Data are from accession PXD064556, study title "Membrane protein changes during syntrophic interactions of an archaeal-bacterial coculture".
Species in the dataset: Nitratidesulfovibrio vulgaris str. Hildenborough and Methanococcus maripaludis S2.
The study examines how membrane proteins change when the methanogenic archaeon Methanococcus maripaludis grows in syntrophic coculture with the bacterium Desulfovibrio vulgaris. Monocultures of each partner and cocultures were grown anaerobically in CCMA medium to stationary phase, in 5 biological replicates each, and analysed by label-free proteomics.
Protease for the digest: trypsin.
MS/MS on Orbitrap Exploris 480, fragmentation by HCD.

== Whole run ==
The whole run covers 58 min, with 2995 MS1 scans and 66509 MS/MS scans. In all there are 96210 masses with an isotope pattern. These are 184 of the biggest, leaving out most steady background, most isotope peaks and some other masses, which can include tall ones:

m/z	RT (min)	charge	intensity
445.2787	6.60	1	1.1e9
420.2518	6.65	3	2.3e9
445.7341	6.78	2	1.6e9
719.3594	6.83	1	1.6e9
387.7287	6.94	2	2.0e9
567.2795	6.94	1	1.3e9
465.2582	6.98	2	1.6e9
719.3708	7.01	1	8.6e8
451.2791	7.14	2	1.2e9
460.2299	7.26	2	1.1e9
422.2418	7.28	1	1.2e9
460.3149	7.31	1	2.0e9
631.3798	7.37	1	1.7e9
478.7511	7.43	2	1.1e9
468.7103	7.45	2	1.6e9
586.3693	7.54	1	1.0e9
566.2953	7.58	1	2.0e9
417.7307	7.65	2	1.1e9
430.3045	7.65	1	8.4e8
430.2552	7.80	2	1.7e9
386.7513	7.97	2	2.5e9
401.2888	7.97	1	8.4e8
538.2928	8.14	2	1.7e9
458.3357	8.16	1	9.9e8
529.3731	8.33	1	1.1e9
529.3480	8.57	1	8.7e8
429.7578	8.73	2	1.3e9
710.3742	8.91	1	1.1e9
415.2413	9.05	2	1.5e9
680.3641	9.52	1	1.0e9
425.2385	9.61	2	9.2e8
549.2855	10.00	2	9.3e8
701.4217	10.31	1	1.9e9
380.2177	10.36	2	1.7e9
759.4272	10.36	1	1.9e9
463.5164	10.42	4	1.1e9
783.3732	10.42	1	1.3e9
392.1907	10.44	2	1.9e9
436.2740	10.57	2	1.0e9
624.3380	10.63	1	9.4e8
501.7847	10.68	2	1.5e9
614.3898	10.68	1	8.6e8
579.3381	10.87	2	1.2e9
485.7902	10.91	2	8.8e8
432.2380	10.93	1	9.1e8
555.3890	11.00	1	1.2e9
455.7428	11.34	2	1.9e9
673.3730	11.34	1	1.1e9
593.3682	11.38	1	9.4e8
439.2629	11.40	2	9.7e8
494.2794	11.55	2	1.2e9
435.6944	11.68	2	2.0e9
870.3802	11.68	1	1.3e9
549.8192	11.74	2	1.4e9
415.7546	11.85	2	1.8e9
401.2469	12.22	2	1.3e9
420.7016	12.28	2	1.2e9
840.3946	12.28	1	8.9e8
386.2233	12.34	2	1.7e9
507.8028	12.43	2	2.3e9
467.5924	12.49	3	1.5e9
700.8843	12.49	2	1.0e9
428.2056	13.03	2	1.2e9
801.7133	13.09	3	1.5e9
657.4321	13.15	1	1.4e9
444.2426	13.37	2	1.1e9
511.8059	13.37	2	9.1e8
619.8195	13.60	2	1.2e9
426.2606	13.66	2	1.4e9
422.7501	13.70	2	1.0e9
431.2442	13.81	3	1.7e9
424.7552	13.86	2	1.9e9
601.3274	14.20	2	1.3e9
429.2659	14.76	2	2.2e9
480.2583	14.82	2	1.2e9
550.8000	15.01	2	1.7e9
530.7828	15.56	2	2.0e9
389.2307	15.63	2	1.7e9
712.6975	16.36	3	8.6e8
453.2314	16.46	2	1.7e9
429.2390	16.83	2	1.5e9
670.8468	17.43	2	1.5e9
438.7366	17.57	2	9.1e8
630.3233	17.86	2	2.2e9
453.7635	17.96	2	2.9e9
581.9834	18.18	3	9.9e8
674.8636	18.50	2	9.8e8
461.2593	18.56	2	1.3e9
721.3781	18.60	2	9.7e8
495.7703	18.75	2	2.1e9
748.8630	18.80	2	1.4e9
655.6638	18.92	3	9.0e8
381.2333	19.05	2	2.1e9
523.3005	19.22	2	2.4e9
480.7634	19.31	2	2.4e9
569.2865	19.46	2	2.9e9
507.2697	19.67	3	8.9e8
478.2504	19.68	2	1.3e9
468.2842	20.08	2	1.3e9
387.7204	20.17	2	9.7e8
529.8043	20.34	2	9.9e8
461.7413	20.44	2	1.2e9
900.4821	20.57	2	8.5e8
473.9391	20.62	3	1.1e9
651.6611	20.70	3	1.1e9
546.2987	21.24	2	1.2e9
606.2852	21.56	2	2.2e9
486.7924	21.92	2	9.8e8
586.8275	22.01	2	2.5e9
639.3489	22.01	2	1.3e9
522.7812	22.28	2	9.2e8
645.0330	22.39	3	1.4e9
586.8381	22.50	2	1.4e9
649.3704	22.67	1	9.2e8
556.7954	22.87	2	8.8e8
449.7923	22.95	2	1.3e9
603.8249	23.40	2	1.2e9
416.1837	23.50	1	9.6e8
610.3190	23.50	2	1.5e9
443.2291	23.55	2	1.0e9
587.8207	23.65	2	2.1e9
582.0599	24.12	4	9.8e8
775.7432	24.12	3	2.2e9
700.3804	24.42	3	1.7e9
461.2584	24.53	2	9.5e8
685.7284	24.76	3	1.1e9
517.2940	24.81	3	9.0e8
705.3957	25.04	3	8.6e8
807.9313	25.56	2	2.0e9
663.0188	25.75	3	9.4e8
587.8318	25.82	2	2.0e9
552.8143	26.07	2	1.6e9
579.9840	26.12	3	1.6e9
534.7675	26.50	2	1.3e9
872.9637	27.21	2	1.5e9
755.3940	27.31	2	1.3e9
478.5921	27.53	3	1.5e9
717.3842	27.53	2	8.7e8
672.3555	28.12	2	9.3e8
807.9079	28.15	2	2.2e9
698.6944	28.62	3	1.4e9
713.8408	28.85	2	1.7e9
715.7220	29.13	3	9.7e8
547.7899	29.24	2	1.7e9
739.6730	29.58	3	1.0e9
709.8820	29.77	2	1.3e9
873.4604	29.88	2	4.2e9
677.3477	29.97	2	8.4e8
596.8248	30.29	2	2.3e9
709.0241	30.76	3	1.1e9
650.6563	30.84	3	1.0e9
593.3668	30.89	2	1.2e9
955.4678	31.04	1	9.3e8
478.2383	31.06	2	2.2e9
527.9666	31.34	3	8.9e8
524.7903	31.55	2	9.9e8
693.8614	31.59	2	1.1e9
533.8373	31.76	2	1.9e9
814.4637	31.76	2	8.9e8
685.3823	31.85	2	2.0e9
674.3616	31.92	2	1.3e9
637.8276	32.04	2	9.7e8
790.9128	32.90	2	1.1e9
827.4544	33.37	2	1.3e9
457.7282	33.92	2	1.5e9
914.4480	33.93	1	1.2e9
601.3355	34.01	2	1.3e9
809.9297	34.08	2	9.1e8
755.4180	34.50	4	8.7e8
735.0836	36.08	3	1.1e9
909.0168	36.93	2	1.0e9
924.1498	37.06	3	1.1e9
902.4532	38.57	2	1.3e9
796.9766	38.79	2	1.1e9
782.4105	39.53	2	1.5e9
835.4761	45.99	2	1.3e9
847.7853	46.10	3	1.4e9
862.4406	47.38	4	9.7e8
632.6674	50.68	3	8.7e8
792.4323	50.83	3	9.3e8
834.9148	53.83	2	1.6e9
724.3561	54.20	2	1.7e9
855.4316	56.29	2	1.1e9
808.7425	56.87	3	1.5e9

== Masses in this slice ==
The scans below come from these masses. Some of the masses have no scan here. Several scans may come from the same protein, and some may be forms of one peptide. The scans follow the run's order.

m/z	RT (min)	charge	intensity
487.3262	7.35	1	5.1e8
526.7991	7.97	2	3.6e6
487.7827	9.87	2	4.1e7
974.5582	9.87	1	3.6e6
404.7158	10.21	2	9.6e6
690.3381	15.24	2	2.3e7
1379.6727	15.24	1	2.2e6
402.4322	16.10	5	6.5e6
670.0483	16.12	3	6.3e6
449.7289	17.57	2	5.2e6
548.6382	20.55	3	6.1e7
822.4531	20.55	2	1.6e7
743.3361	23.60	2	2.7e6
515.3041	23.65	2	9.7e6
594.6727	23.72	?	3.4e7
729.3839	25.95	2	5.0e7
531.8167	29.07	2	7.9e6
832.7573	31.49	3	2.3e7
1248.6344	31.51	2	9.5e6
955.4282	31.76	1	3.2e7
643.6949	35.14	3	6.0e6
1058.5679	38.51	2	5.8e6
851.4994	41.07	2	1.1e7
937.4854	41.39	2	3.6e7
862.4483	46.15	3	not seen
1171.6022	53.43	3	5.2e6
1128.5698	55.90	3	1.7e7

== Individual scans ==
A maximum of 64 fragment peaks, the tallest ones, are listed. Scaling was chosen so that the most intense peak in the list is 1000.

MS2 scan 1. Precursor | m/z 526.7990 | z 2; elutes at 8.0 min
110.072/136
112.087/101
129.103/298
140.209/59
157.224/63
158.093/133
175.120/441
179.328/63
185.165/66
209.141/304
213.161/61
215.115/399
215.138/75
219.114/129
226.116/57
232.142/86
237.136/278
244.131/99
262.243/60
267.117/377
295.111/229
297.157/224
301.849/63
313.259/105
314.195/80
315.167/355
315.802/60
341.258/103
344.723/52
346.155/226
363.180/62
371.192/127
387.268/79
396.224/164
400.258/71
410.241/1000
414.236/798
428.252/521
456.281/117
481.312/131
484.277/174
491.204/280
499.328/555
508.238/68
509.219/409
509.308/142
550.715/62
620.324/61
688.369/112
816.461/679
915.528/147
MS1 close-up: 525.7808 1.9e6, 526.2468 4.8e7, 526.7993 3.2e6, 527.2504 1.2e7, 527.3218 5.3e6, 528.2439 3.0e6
Peptide call: HVKEGDVLR
Posterior probability: 85%
From: 3-isopropylmalate dehydratase small subunit (leuD, Q6M0Y2, Methanococcus maripaludis)
Matched peaks:
| m/z | ion |
|---|---|
| 110.072 | immonium H |
| 112.087 | immonium R-NH3 |
| 158.093 | y(1)-NH3 |
| 175.120 | y(1) |
| 209.141 | a(2) |
| 237.136 | b(2) |
| 297.157 | int KEG-H2O |
| 315.167 | int KEG |
| 387.268 | y(3) |
| 414.236 | int VKEG |
| 688.369 | y(6) |
| 816.461 | y(7) |
| 915.528 | y(8) |

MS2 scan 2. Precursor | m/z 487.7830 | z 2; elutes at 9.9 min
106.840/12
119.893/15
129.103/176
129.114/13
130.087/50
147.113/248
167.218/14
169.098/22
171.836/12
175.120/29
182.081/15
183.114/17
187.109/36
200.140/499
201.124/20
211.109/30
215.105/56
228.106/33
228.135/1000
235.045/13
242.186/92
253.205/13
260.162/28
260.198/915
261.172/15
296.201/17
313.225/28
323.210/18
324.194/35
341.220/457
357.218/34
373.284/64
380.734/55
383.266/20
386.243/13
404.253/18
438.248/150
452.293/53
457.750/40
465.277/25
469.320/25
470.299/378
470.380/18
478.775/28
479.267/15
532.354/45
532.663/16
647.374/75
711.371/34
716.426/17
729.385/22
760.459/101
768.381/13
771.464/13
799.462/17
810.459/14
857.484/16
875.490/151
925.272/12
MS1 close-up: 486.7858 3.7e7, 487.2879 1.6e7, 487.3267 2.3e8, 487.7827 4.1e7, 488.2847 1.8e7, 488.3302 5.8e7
Peptide call: VDLDKGTVK
Posterior probability: 99%
From: 3-isopropylmalate dehydratase small subunit (leuD, Q6M0Y2, Methanococcus maripaludis)
Matched peaks:
| m/z | ion |
|---|---|
| 129.103 | y(1)-H2O |
| 130.087 | y(1)-NH3 |
| 147.113 | y(1) |
| 187.109 | a(2) |
| 215.105 | b(2) |
| 324.194 | y(6)++ |
| 357.218 | int LDK |
| 380.734 | y(7)++ |
| 386.243 | y(4)-H2O |
| 404.253 | y(4) |
| 438.248 | y(8)++ |
| 478.775 | precursor-H2O++ |
| 479.267 | precursor-NH3++ |
| 532.354 | y(5) |
| 647.374 | y(6) |
| 711.371 | b(7)-H2O |
| 729.385 | b(7) |
| 760.459 | y(7) |
| 857.484 | y(8)-H2O |
| 875.490 | y(8) |

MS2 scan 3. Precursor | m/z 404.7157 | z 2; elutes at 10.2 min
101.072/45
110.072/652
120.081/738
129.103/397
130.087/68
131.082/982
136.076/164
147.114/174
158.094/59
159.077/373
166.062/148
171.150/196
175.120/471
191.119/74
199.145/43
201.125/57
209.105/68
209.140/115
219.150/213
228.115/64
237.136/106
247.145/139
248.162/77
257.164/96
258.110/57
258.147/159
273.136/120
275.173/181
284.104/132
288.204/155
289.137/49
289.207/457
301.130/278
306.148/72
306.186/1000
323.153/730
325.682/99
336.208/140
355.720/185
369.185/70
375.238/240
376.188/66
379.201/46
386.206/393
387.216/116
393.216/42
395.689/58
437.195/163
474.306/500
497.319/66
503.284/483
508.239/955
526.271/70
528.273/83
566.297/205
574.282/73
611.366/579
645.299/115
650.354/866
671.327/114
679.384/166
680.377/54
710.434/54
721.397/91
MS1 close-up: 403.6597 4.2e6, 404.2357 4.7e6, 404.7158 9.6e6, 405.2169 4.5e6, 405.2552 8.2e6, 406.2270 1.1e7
Peptide call: SAFVEQK
Posterior probability: 70%
From: Rubredoxin (MMP0303, Q6M0G8, Methanococcus maripaludis), if the peptide is right
Matched peaks:
| m/z | ion |
|---|---|
| 101.072 | immonium Q |
| 120.081 | immonium F |
| 129.103 | y(1)-H2O |
| 130.087 | y(1)-NH3 |
| 131.082 | a(2) |
| 147.114 | y(1) |
| 159.077 | b(2) |
| 257.164 | y(2)-H2O |
| 258.147 | y(2)-NH3 |
| 275.173 | y(2) |
| 306.148 | b(3) |
| 325.682 | y(5)++ |
| 376.188 | int FVE |
| 386.206 | y(3)-H2O |
| 503.284 | y(4) |
| 645.299 | b(6)-NH3 |
| 650.354 | y(5) |
| 721.397 | y(6) |
Probably mixed in: VVHVLSR (2+), giving y(1) 175.120, b(2) 199.145, y(3) 375.238, y(4) 474.306, y(5) 611.366, y(6) 710.434

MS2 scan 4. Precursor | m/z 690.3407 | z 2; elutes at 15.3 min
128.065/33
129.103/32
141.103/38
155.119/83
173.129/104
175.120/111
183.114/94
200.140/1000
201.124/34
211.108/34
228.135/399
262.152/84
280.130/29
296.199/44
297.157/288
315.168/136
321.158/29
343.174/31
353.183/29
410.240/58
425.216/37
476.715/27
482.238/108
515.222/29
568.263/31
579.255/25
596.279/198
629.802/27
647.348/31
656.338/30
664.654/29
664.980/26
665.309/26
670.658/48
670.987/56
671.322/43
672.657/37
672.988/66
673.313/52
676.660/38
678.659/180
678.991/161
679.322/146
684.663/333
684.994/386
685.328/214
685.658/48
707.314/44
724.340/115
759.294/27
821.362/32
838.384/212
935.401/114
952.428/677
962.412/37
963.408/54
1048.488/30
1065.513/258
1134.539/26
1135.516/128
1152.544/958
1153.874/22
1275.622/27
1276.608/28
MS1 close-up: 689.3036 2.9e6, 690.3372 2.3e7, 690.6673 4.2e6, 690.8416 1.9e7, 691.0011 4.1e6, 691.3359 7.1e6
Peptide call: NISINNQNGYSR
Posterior probability: 99%
From: Conserved hypothetical archaeal protein (MMP0913, Q6LYS5, Methanococcus maripaludis)
Matched peaks:
| m/z | ion |
|---|---|
| 173.129 | int IS-CO |
| 175.120 | y(1) |
| 183.114 | int IS-H2O |
| 200.140 | a(2) |
| 201.124 | int IS |
| 211.108 | b(2)-NH3 |
| 228.135 | b(2) |
| 262.152 | y(2) |
| 297.157 | b(3)-H2O |
| 315.168 | b(3) |
| 410.240 | b(4)-H2O |
| 425.216 | y(3) |
| 476.715 | y(8)++ |
| 482.238 | y(4) |
| 568.263 | y(10)-NH3++ |
| 579.255 | y(5)-NH3 |
| 596.279 | y(5) |
| 656.338 | b(6) |
| 707.314 | y(6)-NH3 |
| 724.340 | y(6) |
| 821.362 | y(7)-NH3 |
| 838.384 | y(7) |
| 935.401 | y(8)-NH3 |
| 952.428 | y(8) |
| 1048.488 | y(9)-NH3 |
| 1065.513 | y(9) |
| 1134.539 | y(10)-H2O |
| 1135.516 | y(10)-NH3 |
| 1152.544 | y(10) |

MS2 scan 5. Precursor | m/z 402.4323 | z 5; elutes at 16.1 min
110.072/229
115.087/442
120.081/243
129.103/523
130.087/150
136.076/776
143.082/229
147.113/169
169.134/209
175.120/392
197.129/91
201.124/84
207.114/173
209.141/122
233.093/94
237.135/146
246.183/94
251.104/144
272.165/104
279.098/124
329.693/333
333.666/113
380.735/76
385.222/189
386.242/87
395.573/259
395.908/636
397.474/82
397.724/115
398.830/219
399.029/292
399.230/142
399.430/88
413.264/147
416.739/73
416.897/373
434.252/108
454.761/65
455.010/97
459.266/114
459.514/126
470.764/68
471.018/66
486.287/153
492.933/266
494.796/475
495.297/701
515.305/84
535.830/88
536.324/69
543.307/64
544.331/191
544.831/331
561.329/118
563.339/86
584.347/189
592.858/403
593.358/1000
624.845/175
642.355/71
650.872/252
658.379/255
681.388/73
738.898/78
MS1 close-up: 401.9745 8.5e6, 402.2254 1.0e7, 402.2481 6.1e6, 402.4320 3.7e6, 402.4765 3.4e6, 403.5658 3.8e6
Peptide call: HVKEGDVLRVDLDKGTVK
Posterior probability: 90%
From: 3-isopropylmalate dehydratase small subunit (leuD, Q6M0Y2, Methanococcus maripaludis)
Matched peaks:
| m/z | ion |
|---|---|
| 110.072 | immonium H |
| 129.103 | y(1)-H2O |
| 130.087 | y(1)-NH3 |
| 147.113 | y(1) |
| 209.141 | a(2) |
| 237.135 | b(2) |
| 246.183 | y(2) |
| 333.666 | b(6)++ |
| 380.735 | y(7)++ |
| 386.242 | y(4)-H2O |
| 398.830 | precursor-H2O^5 |
| 399.029 | precursor-NH3^5 |
| 399.230 | precursor-NH3^5 13C |
| 399.430 | precursor-NH3^5 13C2 |
| 416.897 | b(11)+++ |
| 492.933 | b(13)+++ |
| 624.845 | b(11)++ |
| 681.388 | b(12)++ |
| 738.898 | b(13)++ |

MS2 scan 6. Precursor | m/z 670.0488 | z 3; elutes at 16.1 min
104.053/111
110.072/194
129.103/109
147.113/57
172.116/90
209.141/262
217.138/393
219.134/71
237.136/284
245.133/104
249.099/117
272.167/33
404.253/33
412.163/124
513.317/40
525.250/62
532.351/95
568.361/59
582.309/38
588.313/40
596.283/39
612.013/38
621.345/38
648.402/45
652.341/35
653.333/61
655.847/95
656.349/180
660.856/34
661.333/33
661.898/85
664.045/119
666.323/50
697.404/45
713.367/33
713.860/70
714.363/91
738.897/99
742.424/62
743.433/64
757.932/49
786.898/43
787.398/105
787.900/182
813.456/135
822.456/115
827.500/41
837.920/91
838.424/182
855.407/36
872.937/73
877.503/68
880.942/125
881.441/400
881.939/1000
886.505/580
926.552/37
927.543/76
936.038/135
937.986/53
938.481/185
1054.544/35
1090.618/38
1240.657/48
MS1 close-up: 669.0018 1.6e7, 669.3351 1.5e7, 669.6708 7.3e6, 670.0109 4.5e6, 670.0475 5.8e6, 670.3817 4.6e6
Same neutral mass as scan 5, at another charge and at about the same time. The peaks in common include that scan's b(2), b(13)++ and y(1).
Peptide call: HVKEGDVLRVDLDKGTVK
Posterior probability: 90%
From: 3-isopropylmalate dehydratase small subunit (leuD, Q6M0Y2, Methanococcus maripaludis)
Matched peaks:
| m/z | ion |
|---|---|
| 110.072 | immonium H |
| 129.103 | y(1)-H2O |
| 147.113 | y(1) |
| 209.141 | a(2) |
| 237.136 | b(2) |
| 404.253 | y(4) |
| 532.351 | y(5) |
| 664.045 | precursor-H2O+++ |
| 666.323 | b(6) |
| 738.897 | b(13)++ |
| 743.433 | y(7)-NH3 |
| 757.932 | y(14)++ |
| 813.456 | y(15)-H2O++ |
| 822.456 | y(15)++ |
| 877.503 | y(16)-H2O++ |
| 886.505 | y(16)++ |
| 936.038 | y(17)++ |

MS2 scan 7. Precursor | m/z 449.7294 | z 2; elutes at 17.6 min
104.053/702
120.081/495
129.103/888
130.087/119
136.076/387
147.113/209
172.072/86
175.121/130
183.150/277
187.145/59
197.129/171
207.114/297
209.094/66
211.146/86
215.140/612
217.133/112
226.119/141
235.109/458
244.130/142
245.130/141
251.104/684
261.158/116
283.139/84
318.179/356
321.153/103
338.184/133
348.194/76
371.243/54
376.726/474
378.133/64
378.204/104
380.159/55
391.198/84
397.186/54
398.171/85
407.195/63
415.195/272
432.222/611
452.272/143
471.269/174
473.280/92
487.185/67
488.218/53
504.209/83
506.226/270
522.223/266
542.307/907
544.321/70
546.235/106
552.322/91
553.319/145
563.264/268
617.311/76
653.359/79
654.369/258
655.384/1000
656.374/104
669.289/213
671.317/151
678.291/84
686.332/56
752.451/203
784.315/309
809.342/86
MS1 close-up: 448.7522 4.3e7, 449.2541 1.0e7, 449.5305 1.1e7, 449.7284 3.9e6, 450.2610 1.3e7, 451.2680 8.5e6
Peptide call: SFGVDAFR
Posterior probability: 30%
From: Regulatory protein GemA (DVU_1132, Q72CZ9, Nitratidesulfovibrio vulgaris), if the peptide is right
Matched peaks:
| m/z | ion |
|---|---|
| 120.081 | immonium F |
| 175.121 | y(1) |
| 207.114 | a(2) |
| 235.109 | b(2) |
| 391.198 | b(4) |
| 488.218 | b(5)-H2O |
| 506.226 | b(5) |
Probably mixed in: DYKDFDMNGNK (3+), giving y(1) 147.113, y(2) 261.158, y(3) 318.179, b(3) 407.195, y(4) 432.222, b(4) 522.223, y(5) 563.264, b(5) 669.289, y(6) 678.291, b(6) 784.315

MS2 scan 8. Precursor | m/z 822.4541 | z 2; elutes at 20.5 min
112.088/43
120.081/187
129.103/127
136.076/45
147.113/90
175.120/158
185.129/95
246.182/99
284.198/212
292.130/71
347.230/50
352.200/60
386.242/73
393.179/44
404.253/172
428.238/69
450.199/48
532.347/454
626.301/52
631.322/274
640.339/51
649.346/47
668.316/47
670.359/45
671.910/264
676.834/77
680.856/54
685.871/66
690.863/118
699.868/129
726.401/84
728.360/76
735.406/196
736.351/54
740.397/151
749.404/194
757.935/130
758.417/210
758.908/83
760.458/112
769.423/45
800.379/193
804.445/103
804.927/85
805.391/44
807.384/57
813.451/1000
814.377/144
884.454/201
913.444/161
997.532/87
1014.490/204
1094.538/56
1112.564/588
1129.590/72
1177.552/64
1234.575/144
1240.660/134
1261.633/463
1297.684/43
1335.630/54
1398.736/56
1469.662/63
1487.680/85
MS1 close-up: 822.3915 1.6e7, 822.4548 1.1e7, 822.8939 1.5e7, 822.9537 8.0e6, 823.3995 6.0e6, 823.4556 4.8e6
Compared with scan 6, the neutral mass is about 364.23 Da lighter. Shared peaks include scan 6's y(1), y(4), y(5) and y(14)++.
Peptide call: EGDVLRVDLDKGTVK
Posterior probability: 99%
From: 3-isopropylmalate dehydratase small subunit (leuD, Q6M0Y2, Methanococcus maripaludis)
Matched peaks:
| m/z | ion |
|---|---|
| 112.088 | immonium R-NH3 |
| 129.103 | y(1)-H2O |
| 147.113 | y(1) |
| 246.182 | y(2) |
| 347.230 | y(3) |
| 386.242 | y(4)-H2O |
| 404.253 | y(4) |
| 532.347 | y(5) |
| 640.339 | b(12)-H2O++ |
| 649.346 | b(12)++ |
| 670.359 | b(6) |
| 671.910 | y(12)++ |
| 690.863 | b(13)-H2O++ |
| 699.868 | b(13)++ |
| 740.397 | b(14)-H2O++ |
| 749.404 | b(14)++ |
| 757.935 | y(14)++ |
| 760.458 | y(7) |
| 769.423 | b(7) |
| 813.451 | precursor-H2O++ |
| 884.454 | b(8) |
| 997.532 | b(9) |
| 1112.564 | b(10) |
| 1240.660 | b(11) |
| 1297.684 | b(12) |
| 1398.736 | b(13) |
Probably mixed in: SGFTGYTGQNWNRR (2+), giving y(1) 175.120, b(3) 292.130, b(4) 393.179, b(5) 450.199, b(13) 1469.662

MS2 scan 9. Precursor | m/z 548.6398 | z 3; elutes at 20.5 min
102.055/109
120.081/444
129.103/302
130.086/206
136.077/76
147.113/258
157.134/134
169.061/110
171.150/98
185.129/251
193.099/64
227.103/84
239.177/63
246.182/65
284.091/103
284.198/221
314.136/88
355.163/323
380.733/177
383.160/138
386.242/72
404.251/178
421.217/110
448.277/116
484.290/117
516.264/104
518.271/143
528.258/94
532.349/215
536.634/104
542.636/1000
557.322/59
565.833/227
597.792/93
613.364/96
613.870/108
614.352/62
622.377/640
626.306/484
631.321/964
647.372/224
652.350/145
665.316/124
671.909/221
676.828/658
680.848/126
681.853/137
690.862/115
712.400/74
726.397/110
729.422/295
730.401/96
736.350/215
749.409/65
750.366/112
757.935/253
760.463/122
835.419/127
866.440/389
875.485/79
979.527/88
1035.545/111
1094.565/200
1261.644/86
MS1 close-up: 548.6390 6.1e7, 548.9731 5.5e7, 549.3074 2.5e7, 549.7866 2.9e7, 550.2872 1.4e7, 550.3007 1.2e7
The same neutral mass as scan 8, at another charge and at about the same time. Shared peaks include scan 8's b(14)++, y(1), y(2), y(4), y(5), y(7), y(12)++ and y(14)++.
Peptide call: EGDVLRVDLDKGTVK
Posterior probability: 99%
From: 3-isopropylmalate dehydratase small subunit (leuD, Q6M0Y2, Methanococcus maripaludis)
Matched peaks:
| m/z | ion |
|---|---|
| 102.055 | a(1) |
| 129.103 | y(1)-H2O |
| 130.086 | y(1)-NH3 |
| 147.113 | y(1) |
| 169.061 | b(2)-H2O |
| 246.182 | y(2) |
| 284.091 | b(3)-H2O |
| 380.733 | y(7)++ |
| 383.160 | b(4)-H2O |
| 386.242 | y(4)-H2O |
| 404.251 | y(4) |
| 448.277 | y(12)+++ |
| 484.290 | int DVLR |
| 532.349 | y(5) |
| 542.636 | precursor-H2O+++ |
| 557.322 | y(10)-NH3++ |
| 565.833 | y(10)++ |
| 613.364 | y(11)-H2O++ |
| 613.870 | y(11)-NH3++ |
| 622.377 | y(11)++ |
| 647.372 | y(6) |
| 652.350 | b(6)-H2O |
| 671.909 | y(12)++ |
| 690.862 | b(13)-H2O++ |
| 729.422 | y(13)++ |
| 749.409 | b(14)++ |
| 757.935 | y(14)++ |
| 760.463 | y(7) |
| 866.440 | b(8)-H2O |
| 875.485 | y(8) |
| 979.527 | b(9)-H2O |
| 1094.565 | b(10)-H2O |

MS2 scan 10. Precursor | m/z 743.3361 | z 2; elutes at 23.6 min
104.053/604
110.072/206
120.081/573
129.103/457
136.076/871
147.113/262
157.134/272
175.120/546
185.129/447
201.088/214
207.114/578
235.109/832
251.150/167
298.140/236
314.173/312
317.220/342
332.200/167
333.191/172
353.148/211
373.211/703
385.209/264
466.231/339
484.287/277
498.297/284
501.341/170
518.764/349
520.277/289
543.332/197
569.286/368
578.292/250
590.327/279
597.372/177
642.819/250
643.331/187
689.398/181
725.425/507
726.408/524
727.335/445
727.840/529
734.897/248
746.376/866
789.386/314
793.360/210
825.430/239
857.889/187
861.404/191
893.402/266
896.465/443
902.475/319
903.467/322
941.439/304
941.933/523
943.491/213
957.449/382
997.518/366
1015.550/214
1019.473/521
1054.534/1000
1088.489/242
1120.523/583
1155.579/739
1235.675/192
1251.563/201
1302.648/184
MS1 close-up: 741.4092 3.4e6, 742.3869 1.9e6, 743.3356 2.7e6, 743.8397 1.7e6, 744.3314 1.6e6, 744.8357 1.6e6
Peptide call: YAMTGTDPEFPEK
Posterior probability: 99%
From: 3-isopropylmalate dehydratase small subunit (leuD, Q6M0Y2, Methanococcus maripaludis)
Matched peaks:
| m/z | ion |
|---|---|
| 104.053 | immonium M |
| 120.081 | immonium F |
| 129.103 | y(1)-H2O |
| 136.076 | immonium Y |
| 147.113 | y(1) |
| 207.114 | a(2) |
| 235.109 | b(2) |
| 373.211 | y(3) |
| 520.277 | y(4) |
| 746.376 | y(6) |
| 861.404 | y(7) |
| 1019.473 | y(9) |
| 1120.523 | y(10) |
| 1251.563 | y(11) |

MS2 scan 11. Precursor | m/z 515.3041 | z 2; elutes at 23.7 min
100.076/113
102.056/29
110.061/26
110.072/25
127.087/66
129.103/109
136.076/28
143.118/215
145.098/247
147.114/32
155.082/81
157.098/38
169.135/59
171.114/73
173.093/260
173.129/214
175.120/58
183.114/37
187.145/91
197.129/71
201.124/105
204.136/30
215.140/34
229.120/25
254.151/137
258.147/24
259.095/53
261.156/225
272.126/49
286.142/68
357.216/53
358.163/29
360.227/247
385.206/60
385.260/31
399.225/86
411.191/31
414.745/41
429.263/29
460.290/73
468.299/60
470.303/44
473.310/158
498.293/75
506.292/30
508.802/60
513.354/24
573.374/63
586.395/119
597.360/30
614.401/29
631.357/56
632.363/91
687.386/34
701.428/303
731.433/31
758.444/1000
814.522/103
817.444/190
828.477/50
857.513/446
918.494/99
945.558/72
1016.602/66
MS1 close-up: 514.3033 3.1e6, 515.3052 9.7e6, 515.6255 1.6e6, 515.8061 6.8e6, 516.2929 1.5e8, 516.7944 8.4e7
Peptide call: ATVGDIIVGGK
Posterior probability: 99%
From: 3-isopropylmalate dehydratase small subunit (leuD, Q6M0Y2, Methanococcus maripaludis)
Matched peaks:
| m/z | ion |
|---|---|
| 129.103 | y(1)-H2O |
| 145.098 | a(2) |
| 147.114 | y(1) |
| 155.082 | b(2)-H2O |
| 157.098 | int VG |
| 173.093 | b(2) |
| 173.129 | int TV-CO |
| 183.114 | int TV-H2O |
| 201.124 | int TV |
| 204.136 | y(2) |
| 229.120 | int DI |
| 254.151 | b(3)-H2O |
| 258.147 | int TVG |
| 261.156 | y(3) |
| 272.126 | int VGD |
| 286.142 | int GDI |
| 360.227 | y(4) |
| 399.225 | int GDII |
| 429.263 | y(9)++ |
| 473.310 | y(5) |
| 506.292 | precursor-H2O++ |
| 586.395 | y(6) |
| 701.428 | y(7) |
| 758.444 | y(8) |
| 857.513 | y(9) |
Probably mixed in: LTDEITALR (2+), giving y(1) 175.120, b(2) 215.140, y(4) 460.290, y(5) 573.374, y(7) 817.444, y(8) 918.494

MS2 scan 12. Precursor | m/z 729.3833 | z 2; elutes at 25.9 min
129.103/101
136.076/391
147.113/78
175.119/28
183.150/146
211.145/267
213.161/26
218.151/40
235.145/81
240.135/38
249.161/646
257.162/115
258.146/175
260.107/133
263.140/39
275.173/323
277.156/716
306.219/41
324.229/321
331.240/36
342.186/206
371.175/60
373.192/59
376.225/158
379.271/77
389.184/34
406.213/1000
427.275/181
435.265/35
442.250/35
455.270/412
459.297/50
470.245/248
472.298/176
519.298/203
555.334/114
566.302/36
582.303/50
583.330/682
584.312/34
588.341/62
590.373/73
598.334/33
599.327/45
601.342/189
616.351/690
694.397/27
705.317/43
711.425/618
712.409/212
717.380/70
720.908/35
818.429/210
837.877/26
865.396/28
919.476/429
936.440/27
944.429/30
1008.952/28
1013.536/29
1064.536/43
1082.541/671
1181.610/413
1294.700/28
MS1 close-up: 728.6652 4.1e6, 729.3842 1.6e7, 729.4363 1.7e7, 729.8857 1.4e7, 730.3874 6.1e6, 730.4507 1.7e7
Peptide call: YLVYTTEEQLAK
Posterior probability: 99%
From: 3-isopropylmalate dehydratase small subunit (leuD, Q6M0Y2, Methanococcus maripaludis)
Matched peaks:
| m/z | ion |
|---|---|
| 129.103 | y(1)-H2O |
| 136.076 | immonium Y |
| 147.113 | y(1) |
| 218.151 | y(2) |
| 249.161 | a(2) |
| 277.156 | b(2) |
| 376.225 | b(3) |
| 459.297 | y(4) |
| 582.303 | y(10)-H2O++ |
| 588.341 | y(5) |
| 717.380 | y(6) |
| 818.429 | y(7) |
| 919.476 | y(8) |
| 1064.536 | y(9)-H2O |
| 1082.541 | y(9) |
| 1181.610 | y(10) |
| 1294.700 | y(11) |

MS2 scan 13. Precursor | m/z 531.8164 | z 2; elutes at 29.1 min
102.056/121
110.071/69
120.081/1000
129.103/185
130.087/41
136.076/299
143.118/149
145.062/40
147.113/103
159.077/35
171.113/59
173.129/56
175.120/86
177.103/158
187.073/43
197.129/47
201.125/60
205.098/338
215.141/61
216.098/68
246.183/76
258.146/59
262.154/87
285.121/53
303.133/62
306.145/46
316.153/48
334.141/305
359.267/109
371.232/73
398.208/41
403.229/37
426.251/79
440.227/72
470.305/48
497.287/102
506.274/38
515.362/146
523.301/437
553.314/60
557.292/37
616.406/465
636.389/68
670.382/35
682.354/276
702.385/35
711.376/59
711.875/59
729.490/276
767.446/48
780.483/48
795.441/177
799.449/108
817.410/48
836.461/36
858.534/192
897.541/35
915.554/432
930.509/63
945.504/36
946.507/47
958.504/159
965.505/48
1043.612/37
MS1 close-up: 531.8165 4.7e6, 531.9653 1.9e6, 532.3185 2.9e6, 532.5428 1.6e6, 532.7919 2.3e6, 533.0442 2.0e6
Peptide call: FGEITGVLVK
Posterior probability: 99%
From: L-lactate permease (DVU_2285, Q729R4, Nitratidesulfovibrio vulgaris)
Matched peaks:
| m/z | ion |
|---|---|
| 102.056 | immonium E |
| 120.081 | immonium F |
| 129.103 | y(1)-H2O |
| 130.087 | y(1)-NH3 |
| 147.113 | y(1) |
| 159.077 | int TG |
| 177.103 | a(2) |
| 187.073 | int GE |
| 197.129 | int IT-H2O |
| 205.098 | b(2) |
| 215.141 | int IT |
| 246.183 | y(2) |
| 258.146 | int TGV |
| 306.145 | a(3) |
| 334.141 | b(3) |
| 359.267 | y(3) |
| 371.232 | int ITGV |
| 515.362 | y(5) |
| 523.301 | precursor-NH3++ |
| 616.406 | y(6) |
| 729.490 | y(7) |
| 858.534 | y(8) |
| 897.541 | y(9)-H2O |
| 915.554 | y(9) |

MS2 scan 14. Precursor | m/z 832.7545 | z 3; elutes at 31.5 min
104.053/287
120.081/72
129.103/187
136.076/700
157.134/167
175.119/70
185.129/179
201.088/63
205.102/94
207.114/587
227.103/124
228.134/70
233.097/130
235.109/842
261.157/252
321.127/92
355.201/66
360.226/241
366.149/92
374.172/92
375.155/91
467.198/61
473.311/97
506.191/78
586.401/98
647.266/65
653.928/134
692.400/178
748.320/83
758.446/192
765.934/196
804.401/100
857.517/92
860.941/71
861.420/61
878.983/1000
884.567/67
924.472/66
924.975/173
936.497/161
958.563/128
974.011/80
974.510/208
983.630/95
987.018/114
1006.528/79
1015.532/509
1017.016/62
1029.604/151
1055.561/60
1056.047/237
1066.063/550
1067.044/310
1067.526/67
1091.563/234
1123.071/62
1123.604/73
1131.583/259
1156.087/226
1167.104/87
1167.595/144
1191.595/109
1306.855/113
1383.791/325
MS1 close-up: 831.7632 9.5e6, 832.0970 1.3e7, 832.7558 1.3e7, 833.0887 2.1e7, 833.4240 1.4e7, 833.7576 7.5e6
Compared with scan 11, this peptide measures about 1466.65 Da heavier. Recurring here: scan 11's y(3), y(4), y(5), y(6), y(8) and y(9).
Peptide call: YAMTGTDPEFPEKATVGDIIVGGK
Posterior probability: 99%
From: 3-isopropylmalate dehydratase small subunit (leuD, Q6M0Y2, Methanococcus maripaludis)
Matched peaks:
| m/z | ion |
|---|---|
| 104.053 | immonium M |
| 120.081 | immonium F |
| 129.103 | y(1)-H2O |
| 136.076 | immonium Y |
| 205.102 | int MT-CO |
| 207.114 | a(2) |
| 227.103 | int PE |
| 233.097 | int MT |
| 235.109 | b(2) |
| 261.157 | y(3) |
| 355.201 | int PEK |
| 360.226 | y(4) |
| 366.149 | b(3) |
| 374.172 | int PEF |
| 375.155 | int TGTD |
| 467.198 | b(4) |
| 473.311 | y(5) |
| 586.401 | y(6) |
| 692.400 | y(14)++ |
| 758.446 | y(8) |
| 765.934 | y(15)++ |
| 857.517 | y(9) |
| 878.983 | y(17)++ |
| 936.497 | y(18)++ |
| 958.563 | y(10) |
| 987.018 | y(19)++ |
| 1006.528 | y(20)-H2O++ |
| 1015.532 | y(20)++ |
| 1029.604 | y(11) |
| 1066.063 | y(21)++ |
| 1123.071 | y(22)-NH3++ |
| 1131.583 | y(22)++ |
| 1167.104 | y(23)++ |
| 1167.595 | y(23)++ 13C |
| 1383.791 | y(14) |
Probably mixed in: LGGMPLIVITGQKPIK (2+), giving b(3) 228.134, y(8) 884.567, y(9) 983.630, y(12) 1306.855

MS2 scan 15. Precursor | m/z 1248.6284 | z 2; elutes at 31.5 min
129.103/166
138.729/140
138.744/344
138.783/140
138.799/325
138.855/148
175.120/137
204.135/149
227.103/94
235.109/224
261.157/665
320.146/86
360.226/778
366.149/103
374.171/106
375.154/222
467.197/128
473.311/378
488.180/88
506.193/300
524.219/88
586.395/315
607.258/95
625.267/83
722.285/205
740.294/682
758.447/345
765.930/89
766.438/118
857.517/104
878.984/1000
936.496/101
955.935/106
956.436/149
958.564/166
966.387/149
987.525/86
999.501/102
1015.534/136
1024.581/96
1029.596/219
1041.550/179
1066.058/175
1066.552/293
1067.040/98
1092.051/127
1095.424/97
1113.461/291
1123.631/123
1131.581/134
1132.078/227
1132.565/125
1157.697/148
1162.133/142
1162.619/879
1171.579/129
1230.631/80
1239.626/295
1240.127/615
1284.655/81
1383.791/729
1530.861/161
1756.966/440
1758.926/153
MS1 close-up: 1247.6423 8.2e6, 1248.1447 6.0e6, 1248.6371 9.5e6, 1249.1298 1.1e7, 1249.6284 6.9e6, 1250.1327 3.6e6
Same neutral mass as scan 14, at another charge and at about the same time. Shared peaks include scan 14's y(11), y(14), y(15)++, y(17)++, y(18)++, y(20)++, y(21)++ and y(22)++.
Peptide call: YAMTGTDPEFPEKATVGDIIVGGK
Posterior probability: 99%
From: 3-isopropylmalate dehydratase small subunit (leuD, Q6M0Y2, Methanococcus maripaludis)
Matched peaks:
| m/z | ion |
|---|---|
| 129.103 | y(1)-H2O |
| 204.135 | y(2) |
| 227.103 | int PE |
| 235.109 | b(2) |
| 261.157 | y(3) |
| 360.226 | y(4) |
| 366.149 | b(3) |
| 374.171 | int PEF |
| 375.154 | int TGTD |
| 467.197 | b(4) |
| 473.311 | y(5) |
| 524.219 | b(5) |
| 586.395 | y(6) |
| 607.258 | b(6)-H2O |
| 625.267 | b(6) |
| 722.285 | b(7)-H2O |
| 740.294 | b(7) |
| 758.447 | y(8) |
| 765.930 | y(15)++ |
| 766.438 | y(15)++ 13C |
| 857.517 | y(9) |
| 878.984 | y(17)++ |
| 936.496 | y(18)++ |
| 955.935 | b(18)++ |
| 956.436 | b(18)++ 13C |
| 958.564 | y(10) |
| 966.387 | b(9) |
| 1015.534 | y(20)++ |
| 1029.596 | y(11) |
| 1066.058 | y(21)++ |
| 1066.552 | y(21)++ 13C |
| 1113.461 | b(10) |
| 1131.581 | y(22)++ |
| 1132.078 | y(22)++ 13C |
| 1157.697 | y(12) |
| 1239.626 | precursor-H2O++ |
| 1240.127 | precursor-NH3++ |
| 1383.791 | y(14) |
| 1530.861 | y(15) |
| 1756.966 | y(17) |

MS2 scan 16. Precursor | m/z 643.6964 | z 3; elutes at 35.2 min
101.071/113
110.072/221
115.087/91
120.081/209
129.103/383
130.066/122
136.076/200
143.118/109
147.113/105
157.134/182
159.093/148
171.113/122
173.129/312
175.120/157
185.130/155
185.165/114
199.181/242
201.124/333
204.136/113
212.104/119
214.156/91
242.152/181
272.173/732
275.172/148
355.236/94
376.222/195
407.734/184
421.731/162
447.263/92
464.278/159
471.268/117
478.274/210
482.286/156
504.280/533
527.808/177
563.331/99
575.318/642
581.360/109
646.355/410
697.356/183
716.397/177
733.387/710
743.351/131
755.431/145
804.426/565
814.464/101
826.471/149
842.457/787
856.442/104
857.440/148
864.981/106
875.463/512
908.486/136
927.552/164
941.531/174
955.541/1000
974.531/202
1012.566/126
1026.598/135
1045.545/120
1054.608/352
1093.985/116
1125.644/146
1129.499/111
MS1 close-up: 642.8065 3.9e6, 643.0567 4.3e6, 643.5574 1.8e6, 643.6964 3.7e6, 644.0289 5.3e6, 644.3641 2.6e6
Peptide call: ISIDRAWIVAASAAGATAGK
Posterior probability: 99%
From: L-lactate permease (DVU_2285, Q729R4, Nitratidesulfovibrio vulgaris)
Matched peaks:
| m/z | ion |
|---|---|
| 129.103 | y(1)-H2O |
| 143.118 | int VA-CO |
| 147.113 | y(1) |
| 159.093 | immonium W |
| 171.113 | int VA |
| 173.129 | a(2) |
| 201.124 | b(2) |
| 204.136 | y(2) |
| 242.152 | int VAA |
| 275.172 | y(3) |
| 355.236 | int IVAA |
| 376.222 | y(4) |
| 421.731 | b(7)++ |
| 447.263 | y(5) |
| 478.274 | b(8)++ |
| 504.280 | y(6) |
| 527.808 | b(9)++ |
| 563.331 | b(10)++ |
| 575.318 | y(7) |
| 646.355 | y(8) |
| 733.387 | y(9) |
| 804.426 | y(10) |
| 814.464 | a(7) |
| 842.457 | b(7) |
| 864.981 | y(18)++ |
| 875.463 | y(11) |
| 908.486 | y(19)++ |
| 927.552 | a(8) |
| 955.541 | b(8) |
| 974.531 | y(12) |
| 1054.608 | b(9) |
| 1125.644 | b(10) |

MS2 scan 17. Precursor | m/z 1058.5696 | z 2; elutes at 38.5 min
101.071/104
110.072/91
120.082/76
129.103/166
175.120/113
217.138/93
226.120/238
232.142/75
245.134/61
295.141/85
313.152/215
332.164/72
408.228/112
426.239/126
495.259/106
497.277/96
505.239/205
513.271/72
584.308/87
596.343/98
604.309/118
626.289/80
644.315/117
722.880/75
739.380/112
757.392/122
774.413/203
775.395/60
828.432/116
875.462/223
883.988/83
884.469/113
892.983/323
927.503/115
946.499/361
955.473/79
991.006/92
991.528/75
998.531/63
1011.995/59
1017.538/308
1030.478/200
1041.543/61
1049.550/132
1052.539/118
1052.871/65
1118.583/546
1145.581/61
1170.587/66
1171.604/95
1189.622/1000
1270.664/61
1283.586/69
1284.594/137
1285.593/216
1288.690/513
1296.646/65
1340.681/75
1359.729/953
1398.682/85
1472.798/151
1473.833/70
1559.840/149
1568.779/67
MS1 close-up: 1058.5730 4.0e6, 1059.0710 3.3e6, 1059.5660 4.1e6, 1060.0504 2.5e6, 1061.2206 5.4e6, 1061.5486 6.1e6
Peptide call: MISPQSIAVATAATGLVGSEGR
Posterior probability: 99%
From: L-lactate permease (DVU_2285, Q729R4, Nitratidesulfovibrio vulgaris)
Matched peaks:
| m/z | ion |
|---|---|
| 101.071 | immonium Q |
| 175.120 | y(1) |
| 217.138 | a(2) |
| 226.120 | int PQ |
| 232.142 | y(2) |
| 245.134 | b(2) |
| 295.141 | int SPQ-H2O |
| 313.152 | int SPQ |
| 332.164 | b(3) |
| 426.239 | int ISPQ |
| 497.277 | int PQSIA |
| 505.239 | y(5) |
| 596.343 | int PQSIAV |
| 604.309 | y(6) |
| 644.315 | b(6) |
| 739.380 | b(7)-H2O |
| 757.392 | b(7) |
| 774.413 | y(8) |
| 828.432 | b(8) |
| 875.462 | y(9) |
| 884.469 | y(19)-NH3++ |
| 892.983 | y(19)++ |
| 927.503 | b(9) |
| 946.499 | y(10) |
| 998.531 | b(10) |
| 1017.538 | y(11) |
| 1049.550 | precursor-H2O++ |
| 1118.583 | y(12) |
| 1171.604 | y(13)-H2O |
| 1189.622 | y(13) |
| 1288.690 | y(14) |
| 1359.729 | y(15) |
| 1472.798 | y(16) |
| 1559.840 | y(17) |

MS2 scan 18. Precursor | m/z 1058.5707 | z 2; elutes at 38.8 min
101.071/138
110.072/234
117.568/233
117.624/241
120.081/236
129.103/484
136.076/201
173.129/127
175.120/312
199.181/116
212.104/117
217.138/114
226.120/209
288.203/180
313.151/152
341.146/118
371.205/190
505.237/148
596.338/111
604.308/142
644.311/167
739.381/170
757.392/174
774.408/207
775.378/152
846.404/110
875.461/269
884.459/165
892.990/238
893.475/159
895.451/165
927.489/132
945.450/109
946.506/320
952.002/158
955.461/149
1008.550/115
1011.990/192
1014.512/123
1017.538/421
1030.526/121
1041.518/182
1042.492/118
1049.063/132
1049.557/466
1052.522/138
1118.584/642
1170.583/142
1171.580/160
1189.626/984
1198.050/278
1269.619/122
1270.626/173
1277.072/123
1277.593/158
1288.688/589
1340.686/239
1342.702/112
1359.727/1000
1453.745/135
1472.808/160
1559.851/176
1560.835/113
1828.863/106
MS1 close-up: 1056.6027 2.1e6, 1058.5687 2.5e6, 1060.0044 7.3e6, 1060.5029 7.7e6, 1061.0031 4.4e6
Same precursor as scan 17 and at about the same time. Shared peaks include scan 17's y(11), y(12), y(13), y(14), y(15), y(16), y(17) and y(19)++.
Peptide call: MISPQSIAVATAATGLVGSEGR
Posterior probability: 90%
From: L-lactate permease (DVU_2285, Q729R4, Nitratidesulfovibrio vulgaris)
Matched peaks:
| m/z | ion |
|---|---|
| 101.071 | immonium Q |
| 175.120 | y(1) |
| 217.138 | a(2) |
| 226.120 | int PQ |
| 313.151 | int SPQ |
| 505.237 | y(5) |
| 596.338 | int PQSIAV |
| 604.308 | y(6) |
| 644.311 | b(6) |
| 739.381 | b(7)-H2O |
| 757.392 | b(7) |
| 774.408 | y(8) |
| 875.461 | y(9) |
| 884.459 | y(19)-NH3++ |
| 892.990 | y(19)++ |
| 927.489 | b(9) |
| 946.506 | y(10) |
| 1017.538 | y(11) |
| 1049.557 | precursor-H2O++ |
| 1118.584 | y(12) |
| 1189.626 | y(13) |
| 1288.688 | y(14) |
| 1342.702 | b(14) |
| 1359.727 | y(15) |
| 1472.808 | y(16) |
| 1559.851 | y(17) |

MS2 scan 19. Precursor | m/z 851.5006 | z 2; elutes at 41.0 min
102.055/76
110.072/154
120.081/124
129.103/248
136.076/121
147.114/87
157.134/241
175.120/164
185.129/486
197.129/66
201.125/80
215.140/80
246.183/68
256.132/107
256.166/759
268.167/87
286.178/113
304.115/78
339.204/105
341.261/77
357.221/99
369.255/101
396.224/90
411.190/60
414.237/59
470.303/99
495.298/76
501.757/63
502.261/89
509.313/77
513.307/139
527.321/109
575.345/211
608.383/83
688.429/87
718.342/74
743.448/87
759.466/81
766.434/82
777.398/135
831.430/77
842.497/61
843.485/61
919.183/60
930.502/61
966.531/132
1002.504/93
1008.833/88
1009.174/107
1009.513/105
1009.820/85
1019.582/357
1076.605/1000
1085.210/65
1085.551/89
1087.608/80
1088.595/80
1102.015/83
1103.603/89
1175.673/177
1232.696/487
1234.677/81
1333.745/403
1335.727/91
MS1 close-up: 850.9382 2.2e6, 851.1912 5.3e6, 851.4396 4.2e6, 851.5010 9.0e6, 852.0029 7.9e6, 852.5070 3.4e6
Peptide call: ALALTGVGPYAISEIVK
Posterior probability: 99%
From: Conserved hypothetical archaeal protein (MMP0913, Q6LYS5, Methanococcus maripaludis)
Matched peaks:
| m/z | ion |
|---|---|
| 102.055 | immonium E |
| 129.103 | y(1)-H2O |
| 136.076 | immonium Y |
| 147.114 | y(1) |
| 157.134 | a(2) |
| 185.129 | b(2) |
| 197.129 | int LT-H2O |
| 201.125 | int IS |
| 215.140 | int LT |
| 246.183 | y(2) |
| 256.166 | b(3) |
| 268.167 | int ALT-H2O |
| 286.178 | int ALT |
| 369.255 | b(4) |
| 470.303 | b(5) |
| 509.313 | b(6)-H2O |
| 527.321 | b(6) |
| 575.345 | y(5) |
| 608.383 | b(7)-H2O |
| 688.429 | y(6) |
| 759.466 | y(7) |
| 842.497 | precursor-H2O++ |
| 1019.582 | y(9) |
| 1076.605 | y(10) |
| 1175.673 | y(11) |
| 1232.696 | y(12) |
| 1333.745 | y(13) |

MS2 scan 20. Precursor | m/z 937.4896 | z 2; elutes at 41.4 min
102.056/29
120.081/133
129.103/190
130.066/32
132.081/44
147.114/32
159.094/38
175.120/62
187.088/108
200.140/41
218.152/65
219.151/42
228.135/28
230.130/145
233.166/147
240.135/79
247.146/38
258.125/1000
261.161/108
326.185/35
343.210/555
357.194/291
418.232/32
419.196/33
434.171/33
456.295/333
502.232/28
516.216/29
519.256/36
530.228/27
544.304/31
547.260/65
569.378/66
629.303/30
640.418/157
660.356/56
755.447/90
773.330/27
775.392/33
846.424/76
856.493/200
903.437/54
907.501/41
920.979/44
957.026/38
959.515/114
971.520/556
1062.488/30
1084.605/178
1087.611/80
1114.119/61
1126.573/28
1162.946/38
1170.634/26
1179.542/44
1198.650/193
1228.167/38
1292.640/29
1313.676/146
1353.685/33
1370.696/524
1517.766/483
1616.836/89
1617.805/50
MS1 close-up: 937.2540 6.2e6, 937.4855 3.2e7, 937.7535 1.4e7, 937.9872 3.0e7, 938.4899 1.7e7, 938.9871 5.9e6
Peptide call: AWVFGDNIDTDAILPAR
Posterior probability: 90%
From: 3-isopropylmalate dehydratase small subunit (leuD, Q6M0Y2, Methanococcus maripaludis)
Matched peaks:
| m/z | ion |
|---|---|
| 120.081 | immonium F |
| 159.094 | immonium W |
| 175.120 | y(1) |
| 200.140 | int NI-CO |
| 219.151 | int VF-CO |
| 228.135 | int NI |
| 230.130 | a(2) |
| 247.146 | int VF |
| 258.125 | b(2) |
| 326.185 | y(3)-NH3 |
| 343.210 | y(3) |
| 357.194 | b(3) |
| 419.196 | int VFGD |
| 434.171 | int FGDN |
| 456.295 | y(4) |
| 569.378 | y(5) |
| 640.418 | y(6) |
| 755.447 | y(7) |
| 773.330 | b(7)-NH3 |
| 856.493 | y(8) |
| 903.437 | b(8) |
| 971.520 | y(9) |
| 1084.605 | y(10) |
| 1198.650 | y(11) |
| 1313.676 | y(12) |
| 1370.696 | y(13) |
| 1517.766 | y(14) |
| 1616.836 | y(15) |
Probably mixed in: FLMDESKDVNINIGEKVSVLNAEIKLADIEAEAK (4+), giving y(1) 147.114, y(2) 218.152, b(2) 261.161, y(4) 418.232, y(6) 660.356, y(7) 775.392, y(8) 846.424, y(9) 959.515, y(10) 1087.611, b(10) 1179.542

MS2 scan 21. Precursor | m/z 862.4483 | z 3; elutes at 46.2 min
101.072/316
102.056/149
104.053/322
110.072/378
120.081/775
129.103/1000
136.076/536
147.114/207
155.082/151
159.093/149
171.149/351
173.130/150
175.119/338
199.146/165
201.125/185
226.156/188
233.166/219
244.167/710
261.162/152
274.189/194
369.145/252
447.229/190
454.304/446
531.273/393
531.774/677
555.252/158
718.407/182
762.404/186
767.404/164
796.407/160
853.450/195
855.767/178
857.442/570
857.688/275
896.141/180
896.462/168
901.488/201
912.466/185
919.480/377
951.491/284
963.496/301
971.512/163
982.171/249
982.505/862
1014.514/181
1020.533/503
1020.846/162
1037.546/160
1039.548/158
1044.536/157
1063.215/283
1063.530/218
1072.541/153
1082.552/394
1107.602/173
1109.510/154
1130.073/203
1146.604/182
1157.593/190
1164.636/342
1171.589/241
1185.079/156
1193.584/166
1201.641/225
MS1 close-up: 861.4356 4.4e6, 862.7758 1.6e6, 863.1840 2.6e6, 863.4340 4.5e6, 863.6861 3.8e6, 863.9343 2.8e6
Peptide call: no confident match

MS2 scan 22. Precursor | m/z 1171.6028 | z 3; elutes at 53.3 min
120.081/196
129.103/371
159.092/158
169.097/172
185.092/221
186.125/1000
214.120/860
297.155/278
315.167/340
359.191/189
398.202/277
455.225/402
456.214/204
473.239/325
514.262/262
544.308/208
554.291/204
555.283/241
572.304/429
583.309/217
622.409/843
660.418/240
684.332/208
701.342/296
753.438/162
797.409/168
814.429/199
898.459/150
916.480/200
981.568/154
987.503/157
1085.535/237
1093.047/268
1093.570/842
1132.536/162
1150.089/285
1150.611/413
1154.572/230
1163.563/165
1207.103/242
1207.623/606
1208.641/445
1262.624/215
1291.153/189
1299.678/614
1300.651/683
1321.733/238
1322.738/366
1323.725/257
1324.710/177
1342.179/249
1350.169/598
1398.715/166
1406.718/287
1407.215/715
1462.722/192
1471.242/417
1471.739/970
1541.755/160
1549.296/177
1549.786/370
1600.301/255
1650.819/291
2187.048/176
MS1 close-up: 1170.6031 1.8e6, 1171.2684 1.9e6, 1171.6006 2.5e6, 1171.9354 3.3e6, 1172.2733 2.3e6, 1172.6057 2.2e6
Peptide call: NVTTGVELTGQN[Deamidated]LPDFMMEILNNGGLMPHLKK
Posterior probability: 45%
Other contenders: NVTTGVELTGQNLPDFMMEILNN[Deamidated]GGLMPHLKK (prob. 10%)
Localization is not certain.
From: 3-isopropylmalate dehydratase small subunit (leuD, Q6M0Y2, Methanococcus maripaludis), if the peptide is right
Matched peaks for the first candidate:
| m/z | ion |
|---|---|
| 120.081 | immonium F |
| 129.103 | y(1)-H2O |
| 186.125 | a(2) |
| 214.120 | b(2) |
| 297.155 | b(3)-H2O |
| 315.167 | b(3) |
| 359.191 | int VTTG |
| 398.202 | b(4)-H2O |
| 455.225 | b(5)-H2O |
| 456.214 | b(5)-NH3 |
| 473.239 | b(5) |
| 544.308 | a(6) |
| 554.291 | b(6)-H2O |
| 555.283 | b(6)-NH3 |
| 572.304 | b(6) |
| 622.409 | y(5) |
| 684.332 | b(7)-NH3 |
| 701.342 | b(7) |
| 753.438 | y(6) |
| 797.409 | b(8)-NH3 |
| 814.429 | b(8) |
| 898.459 | b(9)-NH3 |
| 1093.047 | y(19)++ |
| 1207.103 | y(21)++ |
| 1208.641 | y(11) |
| 1262.624 | y(22)-NH3++ |
| 1291.153 | y(23)-NH3++ |
| 1321.733 | y(12) |
| 1322.738 | y(12) 13C |
| 1350.169 | y(24)++ |
| 1406.718 | y(25)++ |
| 1407.215 | y(25)++ 13C |
| 1462.722 | y(26)-NH3++ |
| 1471.242 | y(26)++ |
| 1471.739 | y(26)++ 13C |
| 1549.296 | y(28)++ |
| 1549.786 | y(28)++ 13C |

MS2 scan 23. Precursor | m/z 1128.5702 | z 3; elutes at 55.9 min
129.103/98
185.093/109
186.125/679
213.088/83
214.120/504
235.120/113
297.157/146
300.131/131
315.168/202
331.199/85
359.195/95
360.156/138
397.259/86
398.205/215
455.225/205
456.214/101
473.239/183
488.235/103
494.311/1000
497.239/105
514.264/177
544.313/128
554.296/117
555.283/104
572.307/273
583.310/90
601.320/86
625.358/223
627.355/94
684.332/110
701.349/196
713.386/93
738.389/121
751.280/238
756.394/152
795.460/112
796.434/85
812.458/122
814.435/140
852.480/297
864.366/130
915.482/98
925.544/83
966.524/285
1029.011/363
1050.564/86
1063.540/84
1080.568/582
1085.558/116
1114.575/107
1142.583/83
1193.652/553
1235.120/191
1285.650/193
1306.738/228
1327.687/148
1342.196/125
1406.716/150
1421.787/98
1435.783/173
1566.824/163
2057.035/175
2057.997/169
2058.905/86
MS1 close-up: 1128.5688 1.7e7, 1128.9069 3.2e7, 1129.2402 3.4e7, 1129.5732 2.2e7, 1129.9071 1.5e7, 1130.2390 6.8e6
Peptide call: NVTTGVELTGQNLPDFMMEILNNGGLMPHLK
Posterior probability: 99%
From: 3-isopropylmalate dehydratase small subunit (leuD, Q6M0Y2, Methanococcus maripaludis)
Matched peaks:
| m/z | ion |
|---|---|
| 129.103 | y(1)-H2O |
| 185.093 | int PD-CO |
| 186.125 | a(2) |
| 213.088 | int PD |
| 214.120 | b(2) |
| 235.120 | int PH |
| 297.157 | b(3)-H2O |
| 300.131 | int GQN |
| 315.168 | b(3) |
| 359.195 | int VTTG |
| 360.156 | int PDF |
| 397.259 | y(3) |
| 398.205 | b(4)-H2O |
| 455.225 | b(5)-H2O |
| 456.214 | b(5)-NH3 |
| 473.239 | b(5) |
| 494.311 | y(4) |
| 544.313 | a(6) |
| 554.296 | b(6)-H2O |
| 555.283 | b(6)-NH3 |
| 572.307 | b(6) |
| 625.358 | y(5) |
| 684.332 | b(7)-NH3 |
| 701.349 | b(7) |
| 751.280 | int PDFMME |
| 795.460 | y(7) |
| 796.434 | b(8)-H2O |
| 814.435 | b(8) |
| 852.480 | y(8) |
| 915.482 | b(9) |
| 966.524 | y(9) |
| 1029.011 | y(18)++ |
| 1063.540 | y(10)-NH3 |
| 1080.568 | y(10) |
| 1085.558 | y(19)++ |
| 1142.583 | y(20)++ |
| 1193.652 | y(11) |
| 1235.120 | y(22)++ |
| 1285.650 | y(23)++ |
| 1306.738 | y(12) |
| 1327.687 | b(13) |
| 1342.196 | y(24)++ |
| 1406.716 | y(25)++ |
| 1435.783 | y(13) |
| 1566.824 | y(14) |
| 2057.035 | y(18) |

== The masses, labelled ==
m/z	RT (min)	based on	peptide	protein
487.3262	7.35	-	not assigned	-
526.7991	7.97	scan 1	HVKEGDVLR	leuD
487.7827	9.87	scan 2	VDLDKGTVK	leuD
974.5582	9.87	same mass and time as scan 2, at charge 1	VDLDKGTVK	leuD
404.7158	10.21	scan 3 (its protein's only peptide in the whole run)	SAFVEQK (uncertain)	Rubredoxin (Q6M0G8), if the peptide is right (rests on one peptide)
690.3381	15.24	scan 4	NISINNQNGYSR	Conserved hypothetical archaeal protein (Q6LYS5)
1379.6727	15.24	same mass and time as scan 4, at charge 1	NISINNQNGYSR	Conserved hypothetical archaeal protein (Q6LYS5)
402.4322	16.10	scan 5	HVKEGDVLRVDLDKGTVK	leuD
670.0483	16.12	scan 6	HVKEGDVLRVDLDKGTVK	leuD
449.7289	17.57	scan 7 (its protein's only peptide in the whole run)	SFGVDAFR (only a guess)	Regulatory protein GemA (Q72CZ9), if the peptide is right (rests on one peptide)
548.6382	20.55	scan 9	EGDVLRVDLDKGTVK	leuD
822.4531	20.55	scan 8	EGDVLRVDLDKGTVK	leuD
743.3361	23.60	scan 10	YAMTGTDPEFPEK	leuD
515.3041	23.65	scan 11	ATVGDIIVGGK	leuD
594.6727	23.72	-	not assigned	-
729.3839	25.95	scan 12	YLVYTTEEQLAK	leuD
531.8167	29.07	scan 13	FGEITGVLVK	L-lactate permease (Q729R4)
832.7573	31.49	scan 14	YAMTGTDPEFPEKATVGDIIVGGK	leuD
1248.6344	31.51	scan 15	YAMTGTDPEFPEKATVGDIIVGGK	leuD
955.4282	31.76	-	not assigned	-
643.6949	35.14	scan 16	ISIDRAWIVAASAAGATAGK	L-lactate permease (Q729R4)
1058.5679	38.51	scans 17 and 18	MISPQSIAVATAATGLVGSEGR	L-lactate permease (Q729R4)
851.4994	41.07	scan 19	ALALTGVGPYAISEIVK	Conserved hypothetical archaeal protein (Q6LYS5)
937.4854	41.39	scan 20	AWVFGDNIDTDAILPAR	leuD
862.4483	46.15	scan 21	not assigned	-
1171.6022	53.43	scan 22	NVTTGVELTGQN[Deamidated]LPDFMMEILNNGGLMPHLKK (only a guess)	leuD, if the peptide is right
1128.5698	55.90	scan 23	NVTTGVELTGQNLPDFMMEILNNGGLMPHLK	leuD

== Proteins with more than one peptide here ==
- Scans 1, 2, 5, 6, 8, 9, 10, 11, 12, 14, 15, 20 and 23: 10 peptides of 3-isopropylmalate dehydratase small subunit (leuD, Q6M0Y2, Methanococcus maripaludis). These scans cover residues 9-61 and 113-161 of its 167 residues. Scan 22 may belong here too.
- Scans 4 and 19: 2 peptides of Conserved hypothetical archaeal protein (MMP0913, Q6LYS5, Methanococcus maripaludis). These scans cover residues 3-19 and 68-79 of its 125 residues.
- Scans 13, 16, 17 and 18: 3 peptides of L-lactate permease (DVU_2285, Q729R4, Nitratidesulfovibrio vulgaris). These scans cover residues 345-354 and 433-474 of its 506 residues.